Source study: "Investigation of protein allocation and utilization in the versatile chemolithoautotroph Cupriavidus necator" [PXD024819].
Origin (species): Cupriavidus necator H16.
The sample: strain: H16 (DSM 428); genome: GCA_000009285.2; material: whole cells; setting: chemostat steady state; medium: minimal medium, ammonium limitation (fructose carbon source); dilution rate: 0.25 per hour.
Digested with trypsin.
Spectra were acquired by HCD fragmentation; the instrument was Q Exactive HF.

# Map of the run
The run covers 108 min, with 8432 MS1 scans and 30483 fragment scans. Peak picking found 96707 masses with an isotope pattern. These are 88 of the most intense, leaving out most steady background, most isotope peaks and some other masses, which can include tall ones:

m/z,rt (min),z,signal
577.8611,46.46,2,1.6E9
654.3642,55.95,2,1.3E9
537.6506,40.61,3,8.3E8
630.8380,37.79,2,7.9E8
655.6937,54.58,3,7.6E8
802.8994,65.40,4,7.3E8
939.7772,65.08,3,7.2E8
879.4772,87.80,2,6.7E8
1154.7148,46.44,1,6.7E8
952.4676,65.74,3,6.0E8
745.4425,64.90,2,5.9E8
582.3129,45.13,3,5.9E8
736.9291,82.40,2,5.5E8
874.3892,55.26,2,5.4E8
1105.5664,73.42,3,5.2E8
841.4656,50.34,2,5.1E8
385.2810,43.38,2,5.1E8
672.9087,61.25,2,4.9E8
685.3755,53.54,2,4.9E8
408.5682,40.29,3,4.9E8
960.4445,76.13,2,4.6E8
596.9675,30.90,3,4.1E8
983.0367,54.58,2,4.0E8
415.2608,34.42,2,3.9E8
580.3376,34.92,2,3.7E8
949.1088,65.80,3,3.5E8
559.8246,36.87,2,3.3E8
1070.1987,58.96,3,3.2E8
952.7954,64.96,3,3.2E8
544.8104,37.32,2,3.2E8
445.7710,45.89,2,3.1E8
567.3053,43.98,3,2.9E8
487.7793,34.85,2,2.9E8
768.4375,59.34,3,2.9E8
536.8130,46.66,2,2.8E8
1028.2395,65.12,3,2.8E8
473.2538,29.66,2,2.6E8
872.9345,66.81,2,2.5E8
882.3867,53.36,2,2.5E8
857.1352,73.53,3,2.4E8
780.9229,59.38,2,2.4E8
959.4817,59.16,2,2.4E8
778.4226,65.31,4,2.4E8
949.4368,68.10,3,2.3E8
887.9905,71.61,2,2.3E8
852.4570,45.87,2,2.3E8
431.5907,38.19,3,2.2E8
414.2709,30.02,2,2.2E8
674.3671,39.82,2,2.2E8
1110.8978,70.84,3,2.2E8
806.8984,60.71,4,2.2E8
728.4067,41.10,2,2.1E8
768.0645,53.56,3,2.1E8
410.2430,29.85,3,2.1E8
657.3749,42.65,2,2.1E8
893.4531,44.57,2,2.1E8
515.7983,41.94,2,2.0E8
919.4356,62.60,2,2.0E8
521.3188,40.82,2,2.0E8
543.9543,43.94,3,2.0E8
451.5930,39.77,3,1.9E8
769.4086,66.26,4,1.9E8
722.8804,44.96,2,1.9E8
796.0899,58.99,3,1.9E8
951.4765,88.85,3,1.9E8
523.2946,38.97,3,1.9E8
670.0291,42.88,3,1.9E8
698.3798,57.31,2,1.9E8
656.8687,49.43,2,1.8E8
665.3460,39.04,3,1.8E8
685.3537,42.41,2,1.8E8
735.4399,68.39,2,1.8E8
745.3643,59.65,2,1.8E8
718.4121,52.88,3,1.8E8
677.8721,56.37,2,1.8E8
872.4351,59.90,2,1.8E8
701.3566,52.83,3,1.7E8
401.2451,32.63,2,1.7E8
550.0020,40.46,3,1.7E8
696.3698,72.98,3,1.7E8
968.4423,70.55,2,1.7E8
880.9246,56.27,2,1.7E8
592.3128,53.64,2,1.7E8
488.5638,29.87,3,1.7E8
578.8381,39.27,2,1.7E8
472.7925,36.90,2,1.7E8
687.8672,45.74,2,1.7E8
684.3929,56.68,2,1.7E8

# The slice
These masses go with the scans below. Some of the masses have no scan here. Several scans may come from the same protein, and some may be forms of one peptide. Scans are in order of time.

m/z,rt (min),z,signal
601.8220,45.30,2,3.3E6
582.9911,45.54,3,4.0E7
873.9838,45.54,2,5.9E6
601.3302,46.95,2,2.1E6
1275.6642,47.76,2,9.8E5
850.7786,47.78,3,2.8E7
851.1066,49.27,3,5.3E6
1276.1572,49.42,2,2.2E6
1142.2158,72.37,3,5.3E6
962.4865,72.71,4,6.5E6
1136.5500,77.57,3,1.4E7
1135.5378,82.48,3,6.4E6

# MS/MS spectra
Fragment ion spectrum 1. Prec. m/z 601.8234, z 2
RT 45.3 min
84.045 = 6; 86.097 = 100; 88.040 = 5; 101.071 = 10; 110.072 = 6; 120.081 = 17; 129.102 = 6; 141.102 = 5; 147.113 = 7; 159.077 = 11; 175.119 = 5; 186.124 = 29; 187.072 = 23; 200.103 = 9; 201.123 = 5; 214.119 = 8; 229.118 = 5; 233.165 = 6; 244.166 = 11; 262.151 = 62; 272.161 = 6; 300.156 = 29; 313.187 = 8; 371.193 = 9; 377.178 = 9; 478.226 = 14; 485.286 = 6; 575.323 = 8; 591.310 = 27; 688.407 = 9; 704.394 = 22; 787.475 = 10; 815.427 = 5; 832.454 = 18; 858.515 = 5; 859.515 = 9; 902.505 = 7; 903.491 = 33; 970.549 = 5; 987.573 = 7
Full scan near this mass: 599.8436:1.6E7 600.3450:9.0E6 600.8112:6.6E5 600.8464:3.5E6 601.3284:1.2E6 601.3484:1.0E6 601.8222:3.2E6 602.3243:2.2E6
Best hit: DAIAQILTN(deam)SR
Confidence: confident, 99%
Source protein: Fumarate hydratase class I (fumA, Q0K8Q6)
Identified fragments:
| m/z | ion |
|---|---|
| 175.12 | y1 |
| 262.15 | y2 |
| 377.18 | y3 |
| 478.23 | y4 |
| 591.31 | y5 |
| 704.39 | y6 |
| 832.45 | y7 |
| 903.49 | y8 |
| 187.07 | b2 |
| 300.16 | b3 |
| 371.19 | b4 |
| 815.43 | y7-NH3 |
| 88.04 | a1 |
| 159.08 | a2 |
| 272.16 | a3 |
| 200.10 | internal AQ |
| 313.19 | internal IAQ |
| 84.05 | imm. Q-NH3 |
| 86.10 | imm. L/I |
| 101.07 | imm. Q |

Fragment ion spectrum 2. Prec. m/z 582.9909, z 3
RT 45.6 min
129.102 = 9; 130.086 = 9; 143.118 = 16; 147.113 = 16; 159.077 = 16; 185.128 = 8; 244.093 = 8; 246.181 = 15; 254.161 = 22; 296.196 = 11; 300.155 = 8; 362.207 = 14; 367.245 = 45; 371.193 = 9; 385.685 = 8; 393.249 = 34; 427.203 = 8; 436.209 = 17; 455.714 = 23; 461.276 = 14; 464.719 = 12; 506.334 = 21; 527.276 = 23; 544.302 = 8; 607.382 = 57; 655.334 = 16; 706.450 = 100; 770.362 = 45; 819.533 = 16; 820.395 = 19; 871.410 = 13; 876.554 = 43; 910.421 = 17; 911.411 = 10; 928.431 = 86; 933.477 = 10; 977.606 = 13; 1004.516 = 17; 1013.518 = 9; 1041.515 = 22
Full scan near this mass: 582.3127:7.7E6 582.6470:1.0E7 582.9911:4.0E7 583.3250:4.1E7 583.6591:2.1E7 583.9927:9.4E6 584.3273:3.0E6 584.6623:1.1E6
Best hit: RPIC(cam)QDTGIVTIFVK
Confidence: confident, 99%
Source protein: Fumarate hydratase class I (fumA, Q0K8Q6)
Identified fragments:
| m/z | ion |
|---|---|
| 147.11 | y1 |
| 246.18 | y2 |
| 393.25 | y3 |
| 506.33 | y4 |
| 607.38 | y5 |
| 706.45 | y6 |
| 819.53 | y7 |
| 876.55 | y8 |
| 977.61 | y9 |
| 254.16 | b2 |
| 367.25 | b3 |
| 527.28 | b4 |
| 655.33 | b5 |
| 770.36 | b6 |
| 385.69 | b6++ |
| 871.41 | b7 |
| 436.21 | b7++ |
| 928.43 | b8 |
| 464.72 | b8++ |
| 1041.52 | b9 |
| 129.10 | y1-H2O |
| 130.09 | y1-NH3 |
| 427.20 | b7-H2O++ |
| 910.42 | b8-H2O |
| 911.41 | b8-NH3 |
| 455.71 | b8-H2O++ |
| 1013.52 | a9 |
| 159.08 | internal TG |
| 244.09 | internal QD |
| 362.21 | internal TIF |
| 461.28 | internal VTIF |

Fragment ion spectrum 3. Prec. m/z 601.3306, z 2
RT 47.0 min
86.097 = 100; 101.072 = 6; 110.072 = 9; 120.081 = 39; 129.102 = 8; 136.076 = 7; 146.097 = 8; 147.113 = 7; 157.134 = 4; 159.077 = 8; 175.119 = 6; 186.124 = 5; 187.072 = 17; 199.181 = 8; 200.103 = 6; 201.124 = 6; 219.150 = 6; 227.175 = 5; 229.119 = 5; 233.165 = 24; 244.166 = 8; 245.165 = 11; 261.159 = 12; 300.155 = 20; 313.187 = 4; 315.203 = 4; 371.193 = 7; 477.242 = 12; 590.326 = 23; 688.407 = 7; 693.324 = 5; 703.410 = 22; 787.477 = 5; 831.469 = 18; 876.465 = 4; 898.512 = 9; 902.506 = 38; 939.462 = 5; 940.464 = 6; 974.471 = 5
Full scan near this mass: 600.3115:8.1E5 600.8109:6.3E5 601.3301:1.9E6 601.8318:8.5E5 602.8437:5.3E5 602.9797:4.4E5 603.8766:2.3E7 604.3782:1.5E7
Against scan 1, this peptide measures about 0.99 Da lighter. Recurring here: scan 1's b2, b3, b4 and y1. Moved by the same mass: that scan's y4 to 477.24, y5 to 590.33, y6 to 703.41, y7 to 831.47, y8 to 902.51.
Best hit: DAIAQILTNSR
Confidence: confident, 99%
Source protein: Fumarate hydratase class I (fumA, Q0K8Q6)
Identified fragments:
| m/z | ion |
|---|---|
| 175.12 | y1 |
| 477.24 | y4 |
| 590.33 | y5 |
| 703.41 | y6 |
| 831.47 | y7 |
| 902.51 | y8 |
| 187.07 | b2 |
| 300.16 | b3 |
| 371.19 | b4 |
| 159.08 | a2 |
| 199.18 | internal IL-CO |
| 200.10 | internal AQ |
| 227.18 | internal IL |
| 313.19 | internal IAQ |
| 86.10 | imm. L/I |
| 101.07 | imm. Q |

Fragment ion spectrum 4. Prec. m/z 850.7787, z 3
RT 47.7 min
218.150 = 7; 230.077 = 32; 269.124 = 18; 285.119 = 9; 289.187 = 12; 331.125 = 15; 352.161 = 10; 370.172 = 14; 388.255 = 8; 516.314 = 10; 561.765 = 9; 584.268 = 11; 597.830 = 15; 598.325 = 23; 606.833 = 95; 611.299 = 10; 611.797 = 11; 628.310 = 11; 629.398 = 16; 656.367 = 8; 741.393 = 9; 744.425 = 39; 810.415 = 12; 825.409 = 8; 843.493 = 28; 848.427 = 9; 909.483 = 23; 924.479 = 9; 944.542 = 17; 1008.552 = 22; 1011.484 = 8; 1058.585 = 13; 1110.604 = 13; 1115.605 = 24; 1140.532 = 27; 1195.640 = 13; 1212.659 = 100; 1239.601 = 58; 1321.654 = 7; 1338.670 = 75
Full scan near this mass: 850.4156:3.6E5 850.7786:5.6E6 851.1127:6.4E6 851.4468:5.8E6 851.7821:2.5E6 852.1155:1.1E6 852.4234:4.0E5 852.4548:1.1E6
Best hit: DNTPAVIHYEVVPGNTVDIQVAAK
Confidence: confident, 99%
Source protein: Fumarate hydratase class I (fumA, Q0K8Q6)
Identified fragments:
| m/z | ion |
|---|---|
| 218.15 | y2 |
| 289.19 | y3 |
| 388.26 | y4 |
| 516.31 | y5 |
| 629.40 | y6 |
| 744.43 | y7 |
| 843.49 | y8 |
| 944.54 | y9 |
| 1058.59 | y10 |
| 1115.61 | y11 |
| 1212.66 | y12 |
| 606.83 | y12++ |
| 656.37 | y13++ |
| 1110.60 | y21++ |
| 230.08 | b2 |
| 331.13 | b3 |
| 848.43 | b8 |
| 1011.48 | b9 |
| 1140.53 | b10 |
| 1239.60 | b11 |
| 1338.67 | b12 |
| 1195.64 | y12-NH3 |
| 597.83 | y12-H2O++ |
| 598.33 | y12-NH3++ |
| 561.77 | b10-H2O++ |
| 611.30 | b11-H2O++ |
| 611.80 | b11-NH3++ |
| 1321.65 | b12-NH3 |
| 269.12 | internal PGN |
| 370.17 | internal PGNT |
| 584.27 | internal PGNTVD |

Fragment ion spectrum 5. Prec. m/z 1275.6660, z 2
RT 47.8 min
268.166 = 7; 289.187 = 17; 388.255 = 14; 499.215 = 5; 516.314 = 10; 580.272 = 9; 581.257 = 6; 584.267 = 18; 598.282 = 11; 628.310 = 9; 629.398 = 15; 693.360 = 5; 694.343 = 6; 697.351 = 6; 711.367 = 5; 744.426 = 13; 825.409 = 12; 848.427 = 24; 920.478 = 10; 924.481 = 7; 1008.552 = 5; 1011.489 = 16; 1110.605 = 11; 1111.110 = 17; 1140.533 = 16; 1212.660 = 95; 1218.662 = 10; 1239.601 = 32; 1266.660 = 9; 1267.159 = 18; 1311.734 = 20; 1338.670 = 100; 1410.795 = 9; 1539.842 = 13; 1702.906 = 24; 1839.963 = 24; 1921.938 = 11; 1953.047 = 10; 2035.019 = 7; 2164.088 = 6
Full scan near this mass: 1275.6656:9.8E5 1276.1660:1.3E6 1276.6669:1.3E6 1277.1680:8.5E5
The same neutral mass as scan 4, at another charge and at about the same time. Recurring here: that scan's b12, y3, y4, y5, y6, y7, y12 and y21++.
Best hit: DNTPAVIHYEVVPGNTVDIQVAAK
Confidence: confident, 99%
Source protein: Fumarate hydratase class I (fumA, Q0K8Q6)
Identified fragments:
| m/z | ion |
|---|---|
| 289.19 | y3 |
| 388.26 | y4 |
| 516.31 | y5 |
| 629.40 | y6 |
| 744.43 | y7 |
| 1212.66 | y12 |
| 1311.73 | y13 |
| 1410.80 | y14 |
| 1539.84 | y15 |
| 1702.91 | y16 |
| 1839.96 | y17 |
| 920.48 | y17++ |
| 1953.05 | y18 |
| 1110.61 | y21++ |
| 499.22 | b5 |
| 598.28 | b6 |
| 711.37 | b7 |
| 848.43 | b8 |
| 1011.49 | b9 |
| 1140.53 | b10 |
| 1239.60 | b11 |
| 1338.67 | b12 |
| 1921.94 | b18 |
| 2035.02 | b19 |
| 580.27 | b6-H2O |
| 581.26 | b6-NH3 |
| 693.36 | b7-H2O |
| 694.34 | b7-NH3 |
| 1266.66 | precursor-H2O++ |
| 1267.16 | precursor-NH3++ |
| 268.17 | internal PAV |
| 584.27 | internal PGNTVD |
| 1111.11 | y21++ isotope |

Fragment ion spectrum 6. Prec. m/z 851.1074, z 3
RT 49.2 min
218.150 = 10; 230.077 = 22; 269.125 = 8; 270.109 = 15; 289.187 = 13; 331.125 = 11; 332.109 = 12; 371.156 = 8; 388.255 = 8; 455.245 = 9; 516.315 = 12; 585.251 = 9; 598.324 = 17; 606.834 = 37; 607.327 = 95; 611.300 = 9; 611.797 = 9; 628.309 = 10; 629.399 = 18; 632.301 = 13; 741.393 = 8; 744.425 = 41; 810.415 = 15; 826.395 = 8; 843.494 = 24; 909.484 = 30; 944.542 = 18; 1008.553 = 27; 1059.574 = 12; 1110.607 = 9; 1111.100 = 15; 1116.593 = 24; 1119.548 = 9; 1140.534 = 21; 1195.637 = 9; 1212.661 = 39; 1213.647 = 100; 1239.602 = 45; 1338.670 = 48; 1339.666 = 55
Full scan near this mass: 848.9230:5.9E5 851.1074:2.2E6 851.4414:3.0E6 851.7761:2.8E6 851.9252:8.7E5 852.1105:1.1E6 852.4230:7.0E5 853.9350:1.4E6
Relative to scan 5, the neutral mass is about 0.98 Da heavier. Shared peaks include that scan's b10, b11, b12, y3, y4, y5, y6 and y7. Moved by the same mass, divided by the ion's charge: scan 5's y12 to 1213.65, y21++ to 1111.10.
Best hit: DNTPAVIHYEVVPGN(deam)TVDIQVAAK
Confidence: confident, 98%
Source protein: Fumarate hydratase class I (fumA, Q0K8Q6)
Identified fragments:
| m/z | ion |
|---|---|
| 218.15 | y2 |
| 289.19 | y3 |
| 388.26 | y4 |
| 516.32 | y5 |
| 629.40 | y6 |
| 744.43 | y7 |
| 843.49 | y8 |
| 944.54 | y9 |
| 1059.57 | y10 |
| 1116.59 | y11 |
| 1213.65 | y12 |
| 607.33 | y12++ |
| 1111.10 | y21++ |
| 230.08 | b2 |
| 331.13 | b3 |
| 1140.53 | b10 |
| 1239.60 | b11 |
| 1338.67 | b12 |
| 1195.64 | y12-H2O |
| 598.32 | y12-H2O++ |
| 611.30 | b11-H2O++ |
| 611.80 | b11-NH3++ |
| 270.11 | internal PGN(deam) |
| 371.16 | internal PGN(deam)T |
| 585.25 | internal PGN(deam)TVD |
| 1339.67 | b12 isotope |

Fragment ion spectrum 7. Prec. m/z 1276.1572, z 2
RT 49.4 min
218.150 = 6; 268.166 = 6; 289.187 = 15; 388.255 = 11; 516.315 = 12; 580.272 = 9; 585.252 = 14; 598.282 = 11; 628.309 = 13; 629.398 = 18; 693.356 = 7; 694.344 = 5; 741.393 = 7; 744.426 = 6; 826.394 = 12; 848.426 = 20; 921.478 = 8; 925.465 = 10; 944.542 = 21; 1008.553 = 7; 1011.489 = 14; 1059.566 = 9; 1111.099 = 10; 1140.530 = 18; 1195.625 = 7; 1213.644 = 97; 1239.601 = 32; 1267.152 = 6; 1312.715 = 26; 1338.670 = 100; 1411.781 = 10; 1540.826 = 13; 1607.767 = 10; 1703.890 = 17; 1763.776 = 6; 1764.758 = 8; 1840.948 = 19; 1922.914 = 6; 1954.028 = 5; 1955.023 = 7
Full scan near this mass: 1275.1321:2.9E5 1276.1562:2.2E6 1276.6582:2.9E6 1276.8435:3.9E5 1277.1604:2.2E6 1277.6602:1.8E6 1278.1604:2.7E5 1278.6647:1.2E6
Same neutral mass as scan 6, at another charge and at about the same time. Shared peaks include scan 6's y4, y5, y6, y7, y9, y10, y12 and y21++.
Best hit: DNTPAVIHYEVVPGN(deam)TVDIQVAAK
Confidence: confident, 99%
Source protein: Fumarate hydratase class I (fumA, Q0K8Q6)
Identified fragments:
| m/z | ion |
|---|---|
| 218.15 | y2 |
| 289.19 | y3 |
| 388.26 | y4 |
| 516.32 | y5 |
| 629.40 | y6 |
| 744.43 | y7 |
| 944.54 | y9 |
| 1059.57 | y10 |
| 1213.64 | y12 |
| 1312.72 | y13 |
| 1411.78 | y14 |
| 1540.83 | y15 |
| 1703.89 | y16 |
| 1840.95 | y17 |
| 1954.03 | y18 |
| 1111.10 | y21++ |
| 598.28 | b6 |
| 848.43 | b8 |
| 1011.49 | b9 |
| 1140.53 | b10 |
| 1239.60 | b11 |
| 1338.67 | b12 |
| 1607.77 | b15 |
| 1922.91 | b18 |
| 1195.63 | y12-H2O |
| 580.27 | b6-H2O |
| 693.36 | b7-H2O |
| 694.34 | b7-NH3 |
| 1267.15 | precursor-H2O++ |
| 268.17 | internal PAV |
| 585.25 | internal PGN(deam)TVD |
| 1955.02 | y18 isotope |

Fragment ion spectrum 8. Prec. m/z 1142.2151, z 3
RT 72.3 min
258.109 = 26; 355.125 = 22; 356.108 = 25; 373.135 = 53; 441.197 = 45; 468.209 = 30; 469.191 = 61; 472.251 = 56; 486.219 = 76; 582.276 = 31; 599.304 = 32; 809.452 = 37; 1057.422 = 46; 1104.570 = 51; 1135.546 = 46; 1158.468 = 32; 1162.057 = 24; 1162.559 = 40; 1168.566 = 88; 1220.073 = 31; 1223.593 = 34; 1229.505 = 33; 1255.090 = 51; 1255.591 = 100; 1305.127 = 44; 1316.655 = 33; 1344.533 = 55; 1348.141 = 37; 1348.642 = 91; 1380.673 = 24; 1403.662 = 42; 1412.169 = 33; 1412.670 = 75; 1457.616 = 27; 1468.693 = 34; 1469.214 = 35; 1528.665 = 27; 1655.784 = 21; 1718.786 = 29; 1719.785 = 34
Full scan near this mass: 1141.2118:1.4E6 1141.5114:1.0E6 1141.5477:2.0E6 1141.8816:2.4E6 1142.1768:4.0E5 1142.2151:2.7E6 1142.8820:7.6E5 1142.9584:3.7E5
Best hit: QEDLIQSVADSLQYISYYHPM(ox)DYITSLGR isolated at M+3
Confidence: fairly confident, 85%
Also possible: something unlisted (doubtful, 15%)
Source protein: Fumarate hydratase class I (fumA, Q0K8Q6)
Identified fragments:
| m/z | ion |
|---|---|
| 809.45 | y7 |
| 1168.57 | y10 |
| 1468.69 | y12 |
| 1718.79 | y14 |
| 1162.06 | y19++ |
| 1255.09 | y21++ |
| 1348.14 | y23++ |
| 1412.17 | y24++ |
| 258.11 | b2 |
| 373.14 | b3 |
| 486.22 | b4 |
| 599.30 | b5 |
| 1104.57 | y10-CH4SO |
| 1403.66 | y24-NH3++ |
| 355.13 | b3-H2O |
| 356.11 | b3-NH3 |
| 468.21 | b4-H2O |
| 469.19 | b4-NH3 |
| 582.28 | b5-NH3 |
| 1135.55 | precursor-NH3+++ |
| 1162.56 | y19++ isotope |
| 1255.59 | y21++ isotope |
| 1348.64 | y23++ isotope |
| 1412.67 | y24++ isotope |
| 1719.79 | y14 isotope |

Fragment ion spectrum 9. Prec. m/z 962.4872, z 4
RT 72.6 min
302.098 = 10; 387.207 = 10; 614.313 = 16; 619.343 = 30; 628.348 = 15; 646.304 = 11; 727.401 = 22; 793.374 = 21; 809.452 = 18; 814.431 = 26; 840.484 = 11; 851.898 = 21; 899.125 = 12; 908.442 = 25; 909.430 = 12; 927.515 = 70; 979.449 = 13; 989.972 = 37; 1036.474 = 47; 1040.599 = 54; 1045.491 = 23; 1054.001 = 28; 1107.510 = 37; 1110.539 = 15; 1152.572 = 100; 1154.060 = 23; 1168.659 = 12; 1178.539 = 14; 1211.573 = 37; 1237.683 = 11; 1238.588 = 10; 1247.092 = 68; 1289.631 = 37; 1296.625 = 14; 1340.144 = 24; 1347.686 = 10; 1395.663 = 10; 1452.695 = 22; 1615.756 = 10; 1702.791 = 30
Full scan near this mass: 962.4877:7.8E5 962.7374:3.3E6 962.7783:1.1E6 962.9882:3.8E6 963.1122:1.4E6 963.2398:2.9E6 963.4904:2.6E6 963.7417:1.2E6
Best hit: TVIKQEDLIQSVADSLQYISYYHPMDYITSLGR
Confidence: confident, 99%
Source protein: Fumarate hydratase class I (fumA, Q0K8Q6)
Identified fragments:
| m/z | ion |
|---|---|
| 809.45 | y7 |
| 1152.57 | y10 |
| 1289.63 | y11 |
| 1452.70 | y12 |
| 1615.76 | y13 |
| 1702.79 | y14 |
| 851.90 | y14++ |
| 908.44 | y15++ |
| 989.97 | y16++ |
| 1054.00 | y17++ |
| 1110.54 | y18++ |
| 1154.06 | y19++ |
| 1211.57 | y20++ |
| 1247.09 | y21++ |
| 1296.63 | y22++ |
| 1340.14 | y23++ |
| 814.43 | b7 |
| 927.52 | b8 |
| 1040.60 | b9 |
| 1168.66 | b10 |
| 628.35 | b11++ |
| 899.13 | b23+++ |
| 1045.49 | y17-NH3++ |
| 1238.59 | y21-NH3++ |
| 1395.66 | y24-NH3++ |
| 1237.68 | b11-H2O |
| 619.34 | b11-H2O++ |

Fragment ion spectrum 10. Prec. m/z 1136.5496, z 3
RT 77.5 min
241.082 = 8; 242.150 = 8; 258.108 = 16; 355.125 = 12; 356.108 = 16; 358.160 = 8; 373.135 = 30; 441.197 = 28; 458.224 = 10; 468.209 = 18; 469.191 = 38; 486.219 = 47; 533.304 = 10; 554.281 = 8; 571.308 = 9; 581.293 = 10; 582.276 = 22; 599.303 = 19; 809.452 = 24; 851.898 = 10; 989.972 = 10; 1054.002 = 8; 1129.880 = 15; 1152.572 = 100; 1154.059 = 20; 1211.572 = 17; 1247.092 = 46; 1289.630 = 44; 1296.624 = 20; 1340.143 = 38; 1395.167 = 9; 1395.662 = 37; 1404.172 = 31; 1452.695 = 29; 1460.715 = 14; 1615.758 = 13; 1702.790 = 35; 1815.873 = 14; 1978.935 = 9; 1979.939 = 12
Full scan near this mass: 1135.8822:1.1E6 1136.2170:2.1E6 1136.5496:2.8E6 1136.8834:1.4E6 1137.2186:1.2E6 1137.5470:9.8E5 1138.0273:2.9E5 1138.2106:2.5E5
Best hit: QEDLIQSVADSLQYISYYHPMDYITSLGR isolated at M+2
Confidence: confident, 99%
Source protein: Fumarate hydratase class I (fumA, Q0K8Q6)
Identified fragments:
| m/z | ion |
|---|---|
| 533.30 | y5 |
| 809.45 | y7 |
| 1152.57 | y10 |
| 1289.63 | y11 |
| 1452.70 | y12 |
| 1615.76 | y13 |
| 1702.79 | y14 |
| 851.90 | y14++ |
| 1815.87 | y15 |
| 1978.94 | y16 |
| 989.97 | y16++ |
| 1054.00 | y17++ |
| 1154.06 | y19++ |
| 1211.57 | y20++ |
| 1247.09 | y21++ |
| 1296.62 | y22++ |
| 1340.14 | y23++ |
| 1404.17 | y24++ |
| 1460.72 | y25++ |
| 258.11 | b2 |
| 373.14 | b3 |
| 486.22 | b4 |
| 599.30 | b5 |
| 1395.17 | y24-H2O++ |
| 1395.66 | y24-NH3++ |
| 241.08 | b2-NH3 |
| 355.13 | b3-H2O |
| 356.11 | b3-NH3 |
| 468.21 | b4-H2O |
| 469.19 | b4-NH3 |
| 581.29 | b5-H2O |
| 582.28 | b5-NH3 |
| 458.22 | a4 |
| 571.31 | a5 |
| 1129.88 | precursor-H2O+++ |
| 242.15 | internal IQ |
| 358.16 | internal EDL |
| 1979.94 | y16 isotope |

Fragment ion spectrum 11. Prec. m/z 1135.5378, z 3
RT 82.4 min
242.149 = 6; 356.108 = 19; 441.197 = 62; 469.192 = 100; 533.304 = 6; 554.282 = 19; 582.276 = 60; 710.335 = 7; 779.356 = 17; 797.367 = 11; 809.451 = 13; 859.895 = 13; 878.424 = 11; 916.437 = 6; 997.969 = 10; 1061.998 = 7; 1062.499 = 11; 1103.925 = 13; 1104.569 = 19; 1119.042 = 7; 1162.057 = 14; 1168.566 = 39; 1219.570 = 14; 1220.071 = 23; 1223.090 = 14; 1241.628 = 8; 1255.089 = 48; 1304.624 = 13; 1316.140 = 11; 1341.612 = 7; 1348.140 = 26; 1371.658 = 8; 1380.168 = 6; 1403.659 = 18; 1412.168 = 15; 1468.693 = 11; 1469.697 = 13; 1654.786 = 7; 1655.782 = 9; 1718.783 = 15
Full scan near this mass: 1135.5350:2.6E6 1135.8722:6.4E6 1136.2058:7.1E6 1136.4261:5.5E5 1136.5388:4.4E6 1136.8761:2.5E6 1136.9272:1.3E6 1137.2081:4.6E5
Best hit: (pyro)-QEDLIQSVADSLQYISYYHPM(ox)DYITSLGR
Confidence: confident, 99%
Source protein: Fumarate hydratase class I (fumA, Q0K8Q6)
Identified fragments:
| m/z | ion |
|---|---|
| 533.30 | y5 |
| 809.45 | y7 |
| 1168.57 | y10 |
| 1468.69 | y12 |
| 1718.78 | y14 |
| 859.90 | y14++ |
| 916.44 | y15++ |
| 997.97 | y16++ |
| 1062.00 | y17++ |
| 1162.06 | y19++ |
| 1219.57 | y20++ |
| 1255.09 | y21++ |
| 1304.62 | y22++ |
| 1348.14 | y23++ |
| 1412.17 | y24++ |
| 356.11 | b3 |
| 469.19 | b4 |
| 582.28 | b5 |
| 710.34 | b6 |
| 797.37 | b7 |
| 1104.57 | y10-CH4SO |
| 1241.63 | y11-CH4SO |
| 1654.79 | y14-CH4SO |
| 1223.09 | y21-CH4SO++ |
| 1316.14 | y23-CH4SO++ |
| 1380.17 | y24-CH4SO++ |
| 1403.66 | y24-NH3++ |
| 779.36 | b7-H2O |
| 878.42 | b8-H2O |
| 441.20 | a4 |
| 554.28 | a5 |
| 242.15 | internal IQ |
| 1062.50 | y17++ isotope |
| 1220.07 | y20++ isotope |
| 1469.70 | y12 isotope |
| 1655.78 | y14-CH4SO isotope |

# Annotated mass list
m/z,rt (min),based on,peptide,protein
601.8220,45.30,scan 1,DAIAQILTN(deam)SR,fumA
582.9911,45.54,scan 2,RPIC(cam)QDTGIVTIFVK,fumA
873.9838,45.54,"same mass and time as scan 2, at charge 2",RPIC(cam)QDTGIVTIFVK,fumA
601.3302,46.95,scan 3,DAIAQILTNSR,fumA
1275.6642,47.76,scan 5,DNTPAVIHYEVVPGNTVDIQVAAK,fumA
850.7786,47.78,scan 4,DNTPAVIHYEVVPGNTVDIQVAAK,fumA
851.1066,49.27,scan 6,DNTPAVIHYEVVPGN(deam)TVDIQVAAK,fumA
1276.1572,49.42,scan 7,DNTPAVIHYEVVPGN(deam)TVDIQVAAK,fumA
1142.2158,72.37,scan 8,QEDLIQSVADSLQYISYYHPM(ox)DYITSLGR isolated at M+3,fumA
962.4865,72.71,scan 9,TVIKQEDLIQSVADSLQYISYYHPMDYITSLGR,fumA
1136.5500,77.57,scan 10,QEDLIQSVADSLQYISYYHPMDYITSLGR isolated at M+2,fumA
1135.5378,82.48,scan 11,(pyro)-QEDLIQSVADSLQYISYYHPM(ox)DYITSLGR,fumA

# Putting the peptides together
- Scans 1, 2, 3, 4, 5, 6, 7, 8, 9, 10 and 11: 5 peptides of Fumarate hydratase class I (fumA, Q0K8Q6). These scans cover residues 2-34, 46-56, 63-77 and 127-150 of its 507 residues.